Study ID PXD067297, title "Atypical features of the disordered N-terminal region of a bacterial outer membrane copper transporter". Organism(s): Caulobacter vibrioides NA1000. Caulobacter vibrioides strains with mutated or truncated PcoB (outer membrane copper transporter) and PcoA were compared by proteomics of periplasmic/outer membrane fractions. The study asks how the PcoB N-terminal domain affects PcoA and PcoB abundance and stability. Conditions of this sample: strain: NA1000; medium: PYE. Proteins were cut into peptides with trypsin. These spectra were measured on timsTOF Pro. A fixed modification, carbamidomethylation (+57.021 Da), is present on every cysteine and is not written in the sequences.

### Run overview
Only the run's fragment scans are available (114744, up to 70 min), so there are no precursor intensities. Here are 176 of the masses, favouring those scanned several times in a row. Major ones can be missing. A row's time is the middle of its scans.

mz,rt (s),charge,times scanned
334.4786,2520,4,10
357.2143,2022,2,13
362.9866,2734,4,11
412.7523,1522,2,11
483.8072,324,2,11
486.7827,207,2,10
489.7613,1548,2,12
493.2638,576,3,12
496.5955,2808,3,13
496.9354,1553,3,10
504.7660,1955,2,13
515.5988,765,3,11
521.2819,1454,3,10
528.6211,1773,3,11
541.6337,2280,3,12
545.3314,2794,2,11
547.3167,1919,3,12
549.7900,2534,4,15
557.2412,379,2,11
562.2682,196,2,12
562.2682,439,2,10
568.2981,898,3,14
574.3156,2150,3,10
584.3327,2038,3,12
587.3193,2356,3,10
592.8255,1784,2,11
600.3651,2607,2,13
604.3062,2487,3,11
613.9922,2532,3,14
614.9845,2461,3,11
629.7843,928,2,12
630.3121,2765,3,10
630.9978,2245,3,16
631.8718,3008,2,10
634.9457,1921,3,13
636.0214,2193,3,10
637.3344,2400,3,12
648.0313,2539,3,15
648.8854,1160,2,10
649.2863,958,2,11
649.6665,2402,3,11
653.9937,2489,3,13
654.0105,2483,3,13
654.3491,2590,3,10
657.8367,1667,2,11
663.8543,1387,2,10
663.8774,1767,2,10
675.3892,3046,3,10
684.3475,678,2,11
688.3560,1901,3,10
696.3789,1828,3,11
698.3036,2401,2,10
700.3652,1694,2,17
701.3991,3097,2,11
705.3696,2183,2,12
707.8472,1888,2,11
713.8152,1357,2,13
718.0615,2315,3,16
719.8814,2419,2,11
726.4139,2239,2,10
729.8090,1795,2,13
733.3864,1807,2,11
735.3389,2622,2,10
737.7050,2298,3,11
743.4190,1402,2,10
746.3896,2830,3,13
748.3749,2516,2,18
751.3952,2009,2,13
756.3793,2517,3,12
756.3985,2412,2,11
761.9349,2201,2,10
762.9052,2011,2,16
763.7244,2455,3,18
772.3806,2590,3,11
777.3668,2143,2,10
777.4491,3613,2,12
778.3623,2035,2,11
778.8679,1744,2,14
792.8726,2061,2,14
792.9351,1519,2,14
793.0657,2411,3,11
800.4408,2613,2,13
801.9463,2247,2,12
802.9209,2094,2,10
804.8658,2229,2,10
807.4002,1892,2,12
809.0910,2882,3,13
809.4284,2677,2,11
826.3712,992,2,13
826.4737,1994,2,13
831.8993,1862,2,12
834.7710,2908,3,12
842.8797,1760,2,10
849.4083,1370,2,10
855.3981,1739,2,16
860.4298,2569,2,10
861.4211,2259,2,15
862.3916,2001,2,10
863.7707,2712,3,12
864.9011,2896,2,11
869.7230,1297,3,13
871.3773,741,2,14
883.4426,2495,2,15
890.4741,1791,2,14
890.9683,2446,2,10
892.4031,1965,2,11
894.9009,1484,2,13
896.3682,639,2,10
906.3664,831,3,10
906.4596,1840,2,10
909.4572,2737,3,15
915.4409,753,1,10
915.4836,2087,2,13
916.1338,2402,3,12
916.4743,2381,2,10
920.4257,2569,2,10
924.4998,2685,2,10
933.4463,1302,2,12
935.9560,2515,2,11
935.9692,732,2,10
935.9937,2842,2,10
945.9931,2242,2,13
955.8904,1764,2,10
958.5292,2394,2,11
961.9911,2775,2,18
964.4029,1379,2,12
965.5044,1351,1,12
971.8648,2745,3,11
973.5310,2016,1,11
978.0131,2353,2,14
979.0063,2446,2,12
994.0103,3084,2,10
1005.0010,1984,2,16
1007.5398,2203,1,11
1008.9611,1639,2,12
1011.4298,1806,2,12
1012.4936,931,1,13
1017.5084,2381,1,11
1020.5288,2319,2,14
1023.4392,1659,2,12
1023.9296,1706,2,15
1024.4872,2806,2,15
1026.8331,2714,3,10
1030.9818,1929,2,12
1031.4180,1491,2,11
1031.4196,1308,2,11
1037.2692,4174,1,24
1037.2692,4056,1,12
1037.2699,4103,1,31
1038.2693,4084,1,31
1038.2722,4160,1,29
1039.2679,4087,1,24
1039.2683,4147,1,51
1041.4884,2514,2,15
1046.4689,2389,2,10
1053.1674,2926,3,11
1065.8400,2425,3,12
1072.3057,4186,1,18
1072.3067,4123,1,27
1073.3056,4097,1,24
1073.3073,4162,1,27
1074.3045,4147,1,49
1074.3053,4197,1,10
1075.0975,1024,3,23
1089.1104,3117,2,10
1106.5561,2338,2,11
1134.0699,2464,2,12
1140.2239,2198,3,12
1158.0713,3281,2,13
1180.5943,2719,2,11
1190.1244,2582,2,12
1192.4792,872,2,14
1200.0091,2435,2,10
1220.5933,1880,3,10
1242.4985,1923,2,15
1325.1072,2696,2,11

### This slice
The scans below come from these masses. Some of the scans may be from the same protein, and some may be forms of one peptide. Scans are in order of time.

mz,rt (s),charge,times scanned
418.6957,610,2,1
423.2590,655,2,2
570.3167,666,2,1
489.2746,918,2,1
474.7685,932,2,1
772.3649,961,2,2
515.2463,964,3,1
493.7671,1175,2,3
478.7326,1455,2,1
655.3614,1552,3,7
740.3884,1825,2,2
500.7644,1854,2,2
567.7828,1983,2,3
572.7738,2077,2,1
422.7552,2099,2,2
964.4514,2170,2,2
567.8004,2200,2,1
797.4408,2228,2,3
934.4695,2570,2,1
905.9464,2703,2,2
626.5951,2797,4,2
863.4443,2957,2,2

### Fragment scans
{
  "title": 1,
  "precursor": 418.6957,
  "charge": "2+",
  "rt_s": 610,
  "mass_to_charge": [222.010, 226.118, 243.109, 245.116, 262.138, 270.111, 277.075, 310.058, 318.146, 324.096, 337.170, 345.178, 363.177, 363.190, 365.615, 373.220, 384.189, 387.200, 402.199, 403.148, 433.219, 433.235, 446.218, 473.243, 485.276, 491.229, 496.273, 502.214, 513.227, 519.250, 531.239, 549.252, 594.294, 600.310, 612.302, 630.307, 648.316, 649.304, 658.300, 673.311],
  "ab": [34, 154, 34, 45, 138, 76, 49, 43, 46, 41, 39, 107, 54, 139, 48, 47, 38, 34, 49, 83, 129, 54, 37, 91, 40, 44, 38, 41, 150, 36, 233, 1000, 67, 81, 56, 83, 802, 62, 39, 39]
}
Ions assigned:
262.138	y(2)+ +DK
363.190	y(3)+ +T
549.252	y(5)+ +EG
648.316	y(6)+ +V
245.116	y(2)-NH3+
345.178	y(3)-H2O+
402.199	y(4)-H2O+
531.239	y(5)-H2O+
630.307	y(6)-H2O+
403.148	EGTD internal
Match: GMVEGTDK 95%
Source protein: Inositol-1-monophosphatase (suhB, Q9A3D5)

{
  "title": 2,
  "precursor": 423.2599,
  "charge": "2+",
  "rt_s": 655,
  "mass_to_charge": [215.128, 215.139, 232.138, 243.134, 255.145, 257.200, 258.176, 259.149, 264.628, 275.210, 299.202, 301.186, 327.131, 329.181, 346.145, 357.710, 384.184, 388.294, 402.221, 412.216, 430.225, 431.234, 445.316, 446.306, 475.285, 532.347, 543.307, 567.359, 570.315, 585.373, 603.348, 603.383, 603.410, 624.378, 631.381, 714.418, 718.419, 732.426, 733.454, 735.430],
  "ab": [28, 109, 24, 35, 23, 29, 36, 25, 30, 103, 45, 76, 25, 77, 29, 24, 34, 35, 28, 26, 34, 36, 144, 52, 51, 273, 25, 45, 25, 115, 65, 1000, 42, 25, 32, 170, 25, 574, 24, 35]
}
Ions assigned:
275.210	y(2)+ +KK
388.294	y(3)+ +L
445.316	y(4)+ +G
532.347	y(5)+ +S
603.383	y(6)+ +A
732.426	y(7)+ +E
243.134	b(2)+ +LE
257.200	y(2)-H2O+
585.373	y(6)-H2O+
714.418	y(7)-H2O+
357.710	y(7)-H2O++
215.139	a(2)+
329.181	ASGL internal
Match: LEASGLKK 99%
Source protein: Glutamine-dependent NAD(+) synthetase (nadE, A0A0H3CE54)

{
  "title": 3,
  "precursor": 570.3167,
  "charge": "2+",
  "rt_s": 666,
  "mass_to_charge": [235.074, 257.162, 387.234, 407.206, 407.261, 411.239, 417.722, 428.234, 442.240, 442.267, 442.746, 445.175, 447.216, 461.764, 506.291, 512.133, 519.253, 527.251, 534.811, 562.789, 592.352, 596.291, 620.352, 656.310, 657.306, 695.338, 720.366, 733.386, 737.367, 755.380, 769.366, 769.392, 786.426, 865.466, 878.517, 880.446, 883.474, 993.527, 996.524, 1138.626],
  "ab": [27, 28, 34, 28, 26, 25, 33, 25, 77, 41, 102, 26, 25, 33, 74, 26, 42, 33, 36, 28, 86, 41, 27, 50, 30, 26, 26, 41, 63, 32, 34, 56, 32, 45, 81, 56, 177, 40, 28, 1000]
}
Ions assigned:
407.261	y(3)+ +FLK
592.352	y(5)+ +GQ
786.426	y(7)+ +GH
883.474	y(8)+ +P
442.240	y(8)++
506.291	y(9)++ +K
534.811	y(10)++ +G
257.162	b(3)+ +AGK
411.239	b(5)+ +PG
733.386	b(8)+ +HGQ
880.446	b(9)+ +F
993.527	b(10)+ +L
769.392	y(7)-NH3+
Match: AGKPGHGQFLK 99%
Source protein: Inositol-1-monophosphatase (suhB, Q9A3D5)

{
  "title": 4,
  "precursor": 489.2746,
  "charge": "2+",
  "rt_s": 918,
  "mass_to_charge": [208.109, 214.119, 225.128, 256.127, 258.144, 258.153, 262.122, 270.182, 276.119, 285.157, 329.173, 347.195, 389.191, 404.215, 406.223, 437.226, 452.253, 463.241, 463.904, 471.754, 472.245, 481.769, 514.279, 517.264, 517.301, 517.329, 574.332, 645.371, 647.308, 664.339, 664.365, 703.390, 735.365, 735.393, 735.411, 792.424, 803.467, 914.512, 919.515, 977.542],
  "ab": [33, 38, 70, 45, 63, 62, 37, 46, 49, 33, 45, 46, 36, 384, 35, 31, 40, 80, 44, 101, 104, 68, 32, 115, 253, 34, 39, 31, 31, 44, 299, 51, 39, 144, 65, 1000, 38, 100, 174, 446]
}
Ions assigned:
347.195	y(3)+ +AEK
404.215	y(4)+ +G
517.301	y(5)+ +L
664.365	y(6)+ +F
735.411	y(7)+ +A
792.424	y(8)+ +G
574.332	b(6)+
258.144	y(2)-H2O+
452.253	y(9)-NH3++
977.542	prec+
Match: GKGAFLGAEK 99%
Source protein: Inositol-1-monophosphatase (suhB, Q9A3D5)

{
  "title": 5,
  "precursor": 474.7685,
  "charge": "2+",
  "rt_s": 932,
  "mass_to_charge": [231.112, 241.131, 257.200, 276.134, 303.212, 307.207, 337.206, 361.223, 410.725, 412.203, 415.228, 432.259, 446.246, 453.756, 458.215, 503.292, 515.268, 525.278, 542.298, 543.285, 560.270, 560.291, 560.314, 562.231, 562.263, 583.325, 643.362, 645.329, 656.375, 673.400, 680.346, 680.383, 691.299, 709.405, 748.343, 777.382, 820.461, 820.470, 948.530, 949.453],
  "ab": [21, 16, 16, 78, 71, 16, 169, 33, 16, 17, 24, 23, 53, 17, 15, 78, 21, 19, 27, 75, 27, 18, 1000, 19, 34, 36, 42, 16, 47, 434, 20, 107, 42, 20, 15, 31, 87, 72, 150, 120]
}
Ions assigned:
303.212	y(2)+ +KR
432.259	y(3)+ +E
503.292	y(4)+ +A
560.314	y(5)+ +G
673.400	y(6)+ +L
337.206	y(6)++
820.470	y(7)+ +F
276.134	b(3)+ +GAF
446.246	b(5)+ +LG
415.228	y(3)-NH3+
542.298	y(5)-H2O+
543.285	y(5)-NH3+
656.375	y(6)-NH3+
948.530	prec+
Match: GAFLGAEKR 99%
Source protein: Inositol-1-monophosphatase (suhB, Q9A3D5)

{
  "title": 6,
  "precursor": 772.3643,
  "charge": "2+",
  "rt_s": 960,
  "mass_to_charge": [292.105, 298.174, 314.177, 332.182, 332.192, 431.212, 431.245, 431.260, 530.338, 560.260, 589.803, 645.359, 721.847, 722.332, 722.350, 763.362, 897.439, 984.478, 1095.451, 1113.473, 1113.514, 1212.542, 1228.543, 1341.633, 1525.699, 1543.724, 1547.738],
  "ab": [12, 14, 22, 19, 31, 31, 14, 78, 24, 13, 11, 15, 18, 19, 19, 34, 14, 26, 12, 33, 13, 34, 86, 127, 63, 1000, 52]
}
Ions assigned:
332.192	y(3)+ +QGK
431.260	y(4)+ +V
530.338	y(5)+ +V
645.359	y(6)+ +D
897.439	y(8)+ +DH
984.478	y(9)+ +S
1113.514	y(10)+ +E
1228.543	y(11)+ +D
1341.633	y(12)+ +I
721.847	y(13)++ +T
431.212	b(4)+
560.260	b(5)+ +E
1113.473	b(10)+
1212.542	b(11)+ +V
298.174	b(3)-H2O+
1095.451	b(10)-H2O+
763.362	prec-H2O++
1543.724	prec+
722.350	y(13)++ iso1
Match: TTIDESDHDVVQGK 99%
Source protein: Inositol-1-monophosphatase (suhB, Q9A3D5)

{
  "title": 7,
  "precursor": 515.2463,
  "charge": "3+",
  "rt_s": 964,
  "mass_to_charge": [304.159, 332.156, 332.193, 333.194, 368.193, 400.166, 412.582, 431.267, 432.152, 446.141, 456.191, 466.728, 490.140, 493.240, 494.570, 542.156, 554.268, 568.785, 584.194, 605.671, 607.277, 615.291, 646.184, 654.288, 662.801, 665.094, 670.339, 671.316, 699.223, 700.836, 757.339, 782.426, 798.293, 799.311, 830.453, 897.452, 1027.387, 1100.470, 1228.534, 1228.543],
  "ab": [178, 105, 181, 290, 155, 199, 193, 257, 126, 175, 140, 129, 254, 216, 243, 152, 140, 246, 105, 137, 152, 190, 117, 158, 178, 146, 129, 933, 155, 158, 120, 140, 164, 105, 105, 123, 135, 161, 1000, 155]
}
Same neutral mass as scan 6, at another charge and at about the same time. Shared peaks include scan 6's y(3)+, y(4)+, y(8)+ and y(11)+.
Ions assigned:
332.193	y(3)+ +QGK
431.267	y(4)+ +V
782.426	y(7)+ +HDV
897.452	y(8)+ +D
1228.543	y(11)+ +DES
671.316	y(12)++ +I
662.801	y(12)-NH3++
Match: TTIDESDHDVVQGK 80%
Source protein: Inositol-1-monophosphatase (suhB, Q9A3D5), if the peptide is right

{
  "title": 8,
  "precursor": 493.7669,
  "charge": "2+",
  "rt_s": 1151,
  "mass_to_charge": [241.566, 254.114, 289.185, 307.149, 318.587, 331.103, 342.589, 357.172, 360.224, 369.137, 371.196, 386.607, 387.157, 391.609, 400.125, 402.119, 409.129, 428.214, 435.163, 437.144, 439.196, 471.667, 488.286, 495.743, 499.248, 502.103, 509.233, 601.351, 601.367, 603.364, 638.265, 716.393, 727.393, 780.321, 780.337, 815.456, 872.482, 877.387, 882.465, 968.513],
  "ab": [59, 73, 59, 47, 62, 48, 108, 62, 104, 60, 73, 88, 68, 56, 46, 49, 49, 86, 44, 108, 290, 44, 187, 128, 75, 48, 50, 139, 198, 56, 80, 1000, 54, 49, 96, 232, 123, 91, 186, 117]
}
Ions assigned:
289.185	y(3)+ +AAK
360.224	y(4)+ +A
488.286	y(5)+ +Q
601.367	y(6)+ +L
716.393	y(7)+ +D
815.456	y(8)+ +V
872.482	y(9)+ +G
499.248	b(5)+
254.114	b(3)-NH3+
369.137	b(4)-NH3+
428.214	DLQA internal
Match: NGVDLQAAAK 99%
Source protein: DNA-directed DNA polymerase (CCNA_03867, A0A0H3CCP5)

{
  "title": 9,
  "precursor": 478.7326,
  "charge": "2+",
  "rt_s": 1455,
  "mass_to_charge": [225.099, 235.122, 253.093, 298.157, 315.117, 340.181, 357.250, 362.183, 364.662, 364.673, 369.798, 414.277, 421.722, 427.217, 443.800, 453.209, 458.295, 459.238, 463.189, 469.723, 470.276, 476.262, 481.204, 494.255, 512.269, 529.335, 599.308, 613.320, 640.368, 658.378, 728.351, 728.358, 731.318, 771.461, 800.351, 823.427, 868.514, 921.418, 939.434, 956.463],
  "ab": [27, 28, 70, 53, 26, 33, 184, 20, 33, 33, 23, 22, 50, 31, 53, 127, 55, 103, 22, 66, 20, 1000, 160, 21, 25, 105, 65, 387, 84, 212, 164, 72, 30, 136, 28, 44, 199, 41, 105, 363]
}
Ions assigned:
476.262	y(4)+
613.320	y(5)+ +H
728.351	y(6)+ +D
364.673	y(6)++
481.204	b(4)+
362.183	y(3)-NH3+
459.238	y(4)-NH3+
823.427	y(7)-H2O+
463.189	b(4)-H2O+
453.209	a(4)+
469.723	prec-H2O++
956.463	prec+
225.099	DH-CO internal
253.093	DH internal
Match: DLDHPFGR 90%
Source protein: Glutamine-dependent NAD(+) synthetase (nadE, A0A0H3CE54)
Likely co-fragmented peptide: SPIEATPLK (2+), giving y(3)+ 357.250, b(4)+ 427.217, y(4)+ 458.295, y(5)+ 529.335, b(6)+ 599.308, y(6)+ 658.378, y(7)+ 771.461, y(8)+ 868.514

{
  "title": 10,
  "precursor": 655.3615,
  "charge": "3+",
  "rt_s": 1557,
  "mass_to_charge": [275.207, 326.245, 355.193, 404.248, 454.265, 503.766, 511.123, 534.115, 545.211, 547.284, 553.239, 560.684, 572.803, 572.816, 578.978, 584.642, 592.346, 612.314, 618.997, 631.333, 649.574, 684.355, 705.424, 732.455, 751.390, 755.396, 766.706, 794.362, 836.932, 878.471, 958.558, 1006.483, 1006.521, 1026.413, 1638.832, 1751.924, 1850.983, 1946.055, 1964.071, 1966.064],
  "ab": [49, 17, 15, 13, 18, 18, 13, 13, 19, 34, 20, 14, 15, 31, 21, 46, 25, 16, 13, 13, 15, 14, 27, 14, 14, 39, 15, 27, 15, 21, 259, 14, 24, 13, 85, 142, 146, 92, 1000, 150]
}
Ions assigned: none
Match: none found

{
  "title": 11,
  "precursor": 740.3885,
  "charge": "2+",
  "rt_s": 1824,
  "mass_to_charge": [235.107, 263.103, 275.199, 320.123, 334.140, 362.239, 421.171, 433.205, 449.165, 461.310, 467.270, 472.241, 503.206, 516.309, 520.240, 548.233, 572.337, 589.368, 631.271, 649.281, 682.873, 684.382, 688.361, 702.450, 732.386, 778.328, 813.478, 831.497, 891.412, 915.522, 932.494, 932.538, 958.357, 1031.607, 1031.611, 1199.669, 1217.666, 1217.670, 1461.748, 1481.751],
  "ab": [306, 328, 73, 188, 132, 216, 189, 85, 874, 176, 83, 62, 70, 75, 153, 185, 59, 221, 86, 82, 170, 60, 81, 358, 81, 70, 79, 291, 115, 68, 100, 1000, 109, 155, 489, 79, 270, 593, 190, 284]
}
Ions assigned:
362.239	y(3)+ +SKK
461.310	y(4)+ +V
589.368	y(5)+ +Q
702.450	y(6)+ +L
831.497	y(7)+ +E
932.538	y(8)+ +T
1031.611	y(9)+ +V
516.309	y(9)++
1217.670	y(11)+ +GE
682.873	y(12)++ +F
263.103	b(2)+ +DF
320.123	b(3)+ +G
449.165	b(4)+ +E
548.233	b(5)+ +V
649.281	b(6)+ +T
778.328	b(7)+ +E
891.412	b(8)+ +L
572.337	y(5)-NH3+
813.478	y(7)-H2O+
915.522	y(8)-NH3+
1199.669	y(11)-H2O+
631.271	b(6)-H2O+
235.107	a(2)+
421.171	a(4)+
520.240	a(5)+
334.140	FGE internal
433.205	FGEV internal
472.241	TELQ internal
Match: DFGEVTELQVSKK 99%
Source protein: Inositol-1-monophosphatase (suhB, Q9A3D5)

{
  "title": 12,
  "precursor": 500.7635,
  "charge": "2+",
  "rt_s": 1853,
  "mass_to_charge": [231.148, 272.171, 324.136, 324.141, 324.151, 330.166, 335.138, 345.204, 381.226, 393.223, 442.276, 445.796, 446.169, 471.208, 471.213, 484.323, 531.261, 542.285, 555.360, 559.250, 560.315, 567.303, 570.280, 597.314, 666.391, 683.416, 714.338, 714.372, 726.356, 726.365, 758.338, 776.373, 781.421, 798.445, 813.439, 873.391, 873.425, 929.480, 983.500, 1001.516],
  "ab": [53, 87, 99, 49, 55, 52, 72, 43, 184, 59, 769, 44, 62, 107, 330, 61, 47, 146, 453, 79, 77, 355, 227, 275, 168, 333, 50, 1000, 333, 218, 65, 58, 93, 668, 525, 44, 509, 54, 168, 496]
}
Ions assigned:
272.171	y(2)+ +PR
442.276	y(4)+ +GL
555.360	y(5)+ +L
683.416	y(6)+ +Q
798.445	y(7)+ +D
929.480	y(8)+ +M
446.169	b(4)+
559.250	b(5)+ +L
666.391	y(6)-NH3+
781.421	y(7)-NH3+
531.261	a(5)+
Match: AMDQLGLPR 99%
Source protein: Glutamine-dependent NAD(+) synthetase (nadE, A0A0H3CE54)

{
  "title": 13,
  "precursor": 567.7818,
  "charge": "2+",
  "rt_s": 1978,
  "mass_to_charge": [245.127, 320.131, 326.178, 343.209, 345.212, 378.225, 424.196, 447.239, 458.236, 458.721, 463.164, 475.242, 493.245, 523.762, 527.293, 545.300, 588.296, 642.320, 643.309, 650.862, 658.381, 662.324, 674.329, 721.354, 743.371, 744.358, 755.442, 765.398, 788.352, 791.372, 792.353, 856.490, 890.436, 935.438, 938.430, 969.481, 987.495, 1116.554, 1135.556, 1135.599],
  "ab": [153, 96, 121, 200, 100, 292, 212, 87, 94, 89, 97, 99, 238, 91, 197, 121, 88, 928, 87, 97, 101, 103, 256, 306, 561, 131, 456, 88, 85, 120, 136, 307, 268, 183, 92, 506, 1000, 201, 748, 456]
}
Ions assigned:
343.209	y(3)+ +PAR
458.236	y(4)+ +D
642.320	y(6)+ +PS
743.371	y(7)+ +T
890.436	y(8)+ +F
987.495	y(9)+ +P
245.127	b(2)+ +FP
493.245	b(4)+ +FT
792.353	b(7)+ +PSD
326.178	y(3)-NH3+
969.481	y(9)-H2O+
Match: FPFTPSDPAR 99%
Source protein: Glutamine-dependent NAD(+) synthetase (nadE, A0A0H3CE54)

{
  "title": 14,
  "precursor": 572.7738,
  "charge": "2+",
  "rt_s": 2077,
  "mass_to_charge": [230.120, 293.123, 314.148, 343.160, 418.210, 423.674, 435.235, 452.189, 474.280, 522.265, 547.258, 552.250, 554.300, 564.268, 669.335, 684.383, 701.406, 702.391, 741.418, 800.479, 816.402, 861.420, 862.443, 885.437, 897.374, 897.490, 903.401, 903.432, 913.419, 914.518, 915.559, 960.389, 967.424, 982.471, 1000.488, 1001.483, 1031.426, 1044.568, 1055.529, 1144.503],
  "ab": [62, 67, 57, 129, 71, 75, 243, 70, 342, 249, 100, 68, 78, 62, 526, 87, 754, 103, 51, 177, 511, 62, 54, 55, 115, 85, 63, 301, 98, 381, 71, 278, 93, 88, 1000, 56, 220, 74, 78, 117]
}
Ions assigned:
435.235	y(3)+ +PYR
522.265	y(4)+ +S
669.335	y(5)+ +F
816.402	y(6)+ +F
903.432	y(7)+ +S
1000.488	y(8)+ +P
418.210	y(3)-NH3+
982.471	y(8)-H2O+
1001.483	y(8)+ iso1
Match: GSPSFFSPYR 99%
Source protein: Glutamine-dependent NAD(+) synthetase (nadE, A0A0H3CE54)
Likely co-fragmented peptide: VENVQVIWR (2+), giving b(3)+ 343.160, y(3)+ 474.280, y(5)+ 701.406, y(6)+ 800.479, y(7)+ 914.518

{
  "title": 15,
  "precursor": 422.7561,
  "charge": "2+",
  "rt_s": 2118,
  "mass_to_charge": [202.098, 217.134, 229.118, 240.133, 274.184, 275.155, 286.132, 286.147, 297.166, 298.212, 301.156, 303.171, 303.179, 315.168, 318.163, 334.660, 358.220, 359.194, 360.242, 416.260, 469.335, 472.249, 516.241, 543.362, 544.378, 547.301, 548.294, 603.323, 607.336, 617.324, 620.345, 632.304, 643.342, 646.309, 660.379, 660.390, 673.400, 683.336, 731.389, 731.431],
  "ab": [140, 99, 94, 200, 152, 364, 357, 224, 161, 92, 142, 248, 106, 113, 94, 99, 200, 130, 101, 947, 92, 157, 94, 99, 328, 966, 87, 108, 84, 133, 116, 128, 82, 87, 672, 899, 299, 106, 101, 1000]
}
Ions assigned:
303.179	y(3)+ +AGR
416.260	y(4)+ +I
547.301	y(5)+ +M
660.390	y(6)+ +L
731.431	y(7)+ +A
298.212	b(3)+ +LAL
286.147	y(3)-NH3+
358.220	LMI internal
Match: LALMIAGR 99%
Source protein: DNA-directed DNA polymerase (CCNA_03867, A0A0H3CCP5)

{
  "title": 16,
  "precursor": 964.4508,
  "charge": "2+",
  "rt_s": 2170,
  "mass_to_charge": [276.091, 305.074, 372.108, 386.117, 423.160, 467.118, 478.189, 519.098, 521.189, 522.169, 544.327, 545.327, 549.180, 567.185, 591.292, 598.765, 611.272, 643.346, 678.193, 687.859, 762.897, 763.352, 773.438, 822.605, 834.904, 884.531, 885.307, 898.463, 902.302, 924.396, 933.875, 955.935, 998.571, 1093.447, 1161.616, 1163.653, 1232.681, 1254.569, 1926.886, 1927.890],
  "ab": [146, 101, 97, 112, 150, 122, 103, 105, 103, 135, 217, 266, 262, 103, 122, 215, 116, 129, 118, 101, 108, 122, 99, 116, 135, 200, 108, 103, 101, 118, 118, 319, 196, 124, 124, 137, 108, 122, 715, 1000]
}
Ions assigned:
544.327	y(5)+
884.531	y(8)+ +IQV
998.571	y(9)+ +N
1161.616	y(10)+ +Y
1232.681	y(11)+ +A
762.897	y(13)++ +YE
567.185	b(4)+
386.117	b(3)-H2O+
549.180	b(4)-H2O+
955.935	prec-NH3++
1927.890	prec+
478.189	EAYN internal
Match: ENCYEAYNIQVQGLAR 90%
Source protein: Glutamine-dependent NAD(+) synthetase (nadE, A0A0H3CE54)

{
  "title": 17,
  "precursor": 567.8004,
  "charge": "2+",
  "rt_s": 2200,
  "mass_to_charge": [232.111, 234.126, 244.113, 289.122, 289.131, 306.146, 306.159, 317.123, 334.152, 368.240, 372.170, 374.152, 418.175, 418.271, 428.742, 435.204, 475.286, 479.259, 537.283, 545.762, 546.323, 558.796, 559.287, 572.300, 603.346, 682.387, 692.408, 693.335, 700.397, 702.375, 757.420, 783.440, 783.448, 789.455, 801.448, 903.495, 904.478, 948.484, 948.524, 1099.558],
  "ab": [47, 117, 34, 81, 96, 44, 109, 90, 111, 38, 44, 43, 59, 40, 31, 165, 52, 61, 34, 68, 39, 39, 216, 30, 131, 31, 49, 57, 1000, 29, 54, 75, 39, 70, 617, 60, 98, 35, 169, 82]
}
Ions assigned:
418.271	y(4)+
475.286	y(5)+ +G
546.323	y(6)+ +A
603.346	y(7)+ +G
700.397	y(8)+ +P
801.448	y(9)+ +T
948.524	y(10)+ +F
334.152	b(2)+ +WF
435.204	b(3)+ +T
682.387	y(8)-H2O+
783.440	y(9)-H2O+
306.159	a(2)+
558.796	prec-H2O++
559.287	prec-NH3++
Match: WFTPGAGLTGK 99%
Source protein: Glutamine-dependent NAD(+) synthetase (nadE, A0A0H3CE54)

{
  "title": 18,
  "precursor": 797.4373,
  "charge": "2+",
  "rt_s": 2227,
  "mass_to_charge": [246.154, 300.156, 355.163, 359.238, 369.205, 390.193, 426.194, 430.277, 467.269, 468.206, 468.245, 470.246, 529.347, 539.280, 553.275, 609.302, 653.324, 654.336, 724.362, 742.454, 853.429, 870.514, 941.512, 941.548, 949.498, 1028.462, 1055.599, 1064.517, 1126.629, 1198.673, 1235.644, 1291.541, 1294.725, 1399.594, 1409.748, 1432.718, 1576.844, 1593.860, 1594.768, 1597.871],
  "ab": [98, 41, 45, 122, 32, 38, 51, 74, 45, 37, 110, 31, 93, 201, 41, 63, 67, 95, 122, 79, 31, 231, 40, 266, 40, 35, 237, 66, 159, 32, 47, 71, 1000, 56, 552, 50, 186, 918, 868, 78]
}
Ions assigned:
246.154	y(2)+ +AR
359.238	y(3)+ +L
430.277	y(4)+ +A
529.347	y(5)+ +V
742.454	y(7)+ +NV
870.514	y(8)+ +Q
941.548	y(9)+ +A
1055.599	y(10)+ +N
1126.629	y(11)+ +A
1294.725	y(13)+ +PA
1409.748	y(14)+ +D
300.156	b(3)+ +LAD
468.245	b(5)+ +PA
539.280	b(6)+ +A
653.324	b(7)+ +N
724.362	b(8)+ +A
1235.644	b(13)+
1593.860	prec+
355.163	ADPA internal
553.275	PAANAQ internal
Match: LADPAANAQNVVALAR 99%
Source protein: Glutamine-dependent NAD(+) synthetase (nadE, A0A0H3CE54)

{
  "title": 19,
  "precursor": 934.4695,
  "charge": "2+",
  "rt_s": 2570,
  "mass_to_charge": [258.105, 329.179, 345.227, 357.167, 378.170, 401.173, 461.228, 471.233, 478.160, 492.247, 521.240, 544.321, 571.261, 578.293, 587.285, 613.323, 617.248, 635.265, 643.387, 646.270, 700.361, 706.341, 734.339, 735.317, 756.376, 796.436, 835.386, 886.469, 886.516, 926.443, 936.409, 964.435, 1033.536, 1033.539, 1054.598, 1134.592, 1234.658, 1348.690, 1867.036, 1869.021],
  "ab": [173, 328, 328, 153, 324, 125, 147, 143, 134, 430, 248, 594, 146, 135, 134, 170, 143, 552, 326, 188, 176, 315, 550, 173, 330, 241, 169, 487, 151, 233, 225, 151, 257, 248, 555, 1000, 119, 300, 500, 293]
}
Ions assigned:
345.227	y(3)+ +GLR
544.321	y(5)+ +QA
643.387	y(6)+ +V
886.469	y(8)+ +EN
1033.539	y(9)+ +F
1134.592	y(10)+ +T
1348.690	y(12)+ +DV
756.376	y(13)++ +Y
258.105	b(3)+ +GEA
635.265	b(6)+ +VYD
734.339	b(7)+ +V
835.386	b(8)+ +T
617.248	b(6)-H2O+
964.435	b(9)-H2O+
706.341	a(7)+
Match: GEAVYDVTFENVQAGLR 90%
Source protein: Glutamine-dependent NAD(+) synthetase (nadE, A0A0H3CE54)

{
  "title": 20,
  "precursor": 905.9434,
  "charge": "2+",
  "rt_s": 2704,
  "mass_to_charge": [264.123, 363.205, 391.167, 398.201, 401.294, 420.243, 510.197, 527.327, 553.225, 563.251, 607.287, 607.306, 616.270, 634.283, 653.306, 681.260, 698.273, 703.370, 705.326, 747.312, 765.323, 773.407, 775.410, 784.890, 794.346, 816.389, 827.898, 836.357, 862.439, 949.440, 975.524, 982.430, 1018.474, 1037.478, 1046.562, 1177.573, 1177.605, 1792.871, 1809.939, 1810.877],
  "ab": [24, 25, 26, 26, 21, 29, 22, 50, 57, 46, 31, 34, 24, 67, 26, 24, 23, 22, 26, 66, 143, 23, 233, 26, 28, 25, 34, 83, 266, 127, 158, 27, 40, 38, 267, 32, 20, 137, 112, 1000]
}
Ions assigned:
775.410	y(7)+
862.439	y(8)+ +S
975.524	y(9)+ +L
1046.562	y(10)+ +A
1177.605	y(11)+ +M
827.898	y(16)++
563.251	b(6)+
634.283	b(7)+ +A
765.323	b(8)+ +M
836.357	b(9)+ +A
949.440	b(10)+ +L
616.270	b(7)-H2O+
747.312	b(8)-H2O+
1018.474	b(11)-H2O+
1810.877	prec+
Match: VGSFGDAMALSPASTPFR 90%
Source protein: Glutamine-dependent NAD(+) synthetase (nadE, A0A0H3CE54)

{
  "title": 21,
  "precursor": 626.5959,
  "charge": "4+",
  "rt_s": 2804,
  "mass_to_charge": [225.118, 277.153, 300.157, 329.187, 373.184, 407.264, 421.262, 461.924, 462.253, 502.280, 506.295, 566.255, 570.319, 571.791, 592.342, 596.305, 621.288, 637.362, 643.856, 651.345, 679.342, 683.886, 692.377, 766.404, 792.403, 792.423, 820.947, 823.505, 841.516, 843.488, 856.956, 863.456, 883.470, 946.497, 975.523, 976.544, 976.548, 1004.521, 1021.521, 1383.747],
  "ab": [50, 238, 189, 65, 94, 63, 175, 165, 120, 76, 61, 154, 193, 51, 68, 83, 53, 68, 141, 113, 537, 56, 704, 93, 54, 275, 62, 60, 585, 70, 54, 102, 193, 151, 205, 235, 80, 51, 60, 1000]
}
Compared with scan 3, the neutral mass is about 1363.74 Da heavier. The peaks in common include scan 3's y(3)+, y(5)+, y(8)+ and y(9)++.
Ions assigned:
407.264	y(3)+ +FLK
592.342	y(5)+ +GQ
883.470	y(8)+ +PGH
506.295	y(9)++ +K
570.319	y(11)++ +AG
643.856	y(12)++ +F
1383.747	y(13)+ +P
692.377	y(13)++
461.924	y(13)+++
820.947	y(16)++ +TGV
566.255	b(5)+
679.342	b(6)+ +I
792.423	b(7)+ +L
863.456	b(8)+ +A
1021.521	b(10)+ +TG
946.497	b(9)-H2O+
651.345	a(6)+
373.184	PFAG internal
Match: HLDEAILATGVPFAGKPGHGQFLK 90%
Source protein: Inositol-1-monophosphatase (suhB, Q9A3D5)

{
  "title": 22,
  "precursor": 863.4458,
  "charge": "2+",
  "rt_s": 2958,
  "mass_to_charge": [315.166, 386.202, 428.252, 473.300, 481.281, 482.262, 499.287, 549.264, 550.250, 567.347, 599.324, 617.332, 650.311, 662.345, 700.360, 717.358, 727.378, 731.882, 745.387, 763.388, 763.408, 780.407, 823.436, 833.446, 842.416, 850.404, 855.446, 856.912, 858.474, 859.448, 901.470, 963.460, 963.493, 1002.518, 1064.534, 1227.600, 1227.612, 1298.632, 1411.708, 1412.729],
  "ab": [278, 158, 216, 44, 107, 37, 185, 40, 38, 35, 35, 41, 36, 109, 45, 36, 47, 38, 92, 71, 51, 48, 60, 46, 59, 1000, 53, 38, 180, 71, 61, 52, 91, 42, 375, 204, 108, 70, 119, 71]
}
Ions assigned:
549.264	y(5)+
850.404	y(8)+ +PGF
963.493	y(9)+ +L
1064.534	y(10)+ +T
1227.600	y(11)+ +Y
1298.632	y(12)+ +A
1411.708	y(13)+ +L
315.166	b(3)+ +SNI
428.252	b(4)+ +L
499.287	b(5)+ +A
662.345	b(6)+ +Y
763.408	b(7)+ +T
481.281	b(5)-H2O+
482.262	b(5)-NH3+
745.387	b(7)-H2O+
858.474	b(8)-H2O+
859.448	b(8)-NH3+
Match: SNILAYTLPGFATSDR 90%
Source protein: Glutamine-dependent NAD(+) synthetase (nadE, A0A0H3CE54)

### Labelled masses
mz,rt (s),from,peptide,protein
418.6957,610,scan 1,GMVEGTDK,suhB
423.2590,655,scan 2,LEASGLKK,nadE
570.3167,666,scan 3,AGKPGHGQFLK,suhB
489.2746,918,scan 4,GKGAFLGAEK,suhB
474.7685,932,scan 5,GAFLGAEKR,suhB
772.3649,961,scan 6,TTIDESDHDVVQGK,suhB
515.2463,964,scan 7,TTIDESDHDVVQGK (uncertain),"suhB, if the peptide is right"
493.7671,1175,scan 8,NGVDLQAAAK,DNA-directed DNA polymerase (A0A0H3CCP5)
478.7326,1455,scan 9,DLDHPFGR,nadE
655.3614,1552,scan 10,unknown,-
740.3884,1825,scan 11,DFGEVTELQVSKK,suhB
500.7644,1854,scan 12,AMDQLGLPR,nadE
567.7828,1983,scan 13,FPFTPSDPAR,nadE
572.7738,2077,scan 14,GSPSFFSPYR,nadE
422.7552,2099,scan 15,LALMIAGR,DNA-directed DNA polymerase (A0A0H3CCP5)
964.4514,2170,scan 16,ENCYEAYNIQVQGLAR,nadE
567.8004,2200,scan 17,WFTPGAGLTGK,nadE
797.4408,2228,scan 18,LADPAANAQNVVALAR,nadE
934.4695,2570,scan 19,GEAVYDVTFENVQAGLR,nadE
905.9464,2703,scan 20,VGSFGDAMALSPASTPFR,nadE
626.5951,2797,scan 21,HLDEAILATGVPFAGKPGHGQFLK,suhB
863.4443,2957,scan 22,SNILAYTLPGFATSDR,nadE

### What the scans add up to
- Scans 1, 3, 4, 5, 6, 11 and 21: 7 peptides of Inositol-1-monophosphatase (suhB, Q9A3D5). These scans cover residues 15-27, 63-70, 124-134, 142-165 and 223-236 of its 256 residues. Scan 7 may belong here too.
- Scans 2, 9, 12, 13, 14, 16, 17, 18, 19, 20 and 22: 11 peptides of Glutamine-dependent NAD(+) synthetase (nadE, A0A0H3CE54). These scans cover residues 2-11, 26-41, 138-148, 290-307, 329-338, 341-356, 358-365, 386-410 and 441-465 of its 678 residues.
- Scans 8 and 15: 2 peptides of DNA-directed DNA polymerase (CCNA_03867, A0A0H3CCP5). These scans cover residues 276-285 and 337-344 of its 350 residues.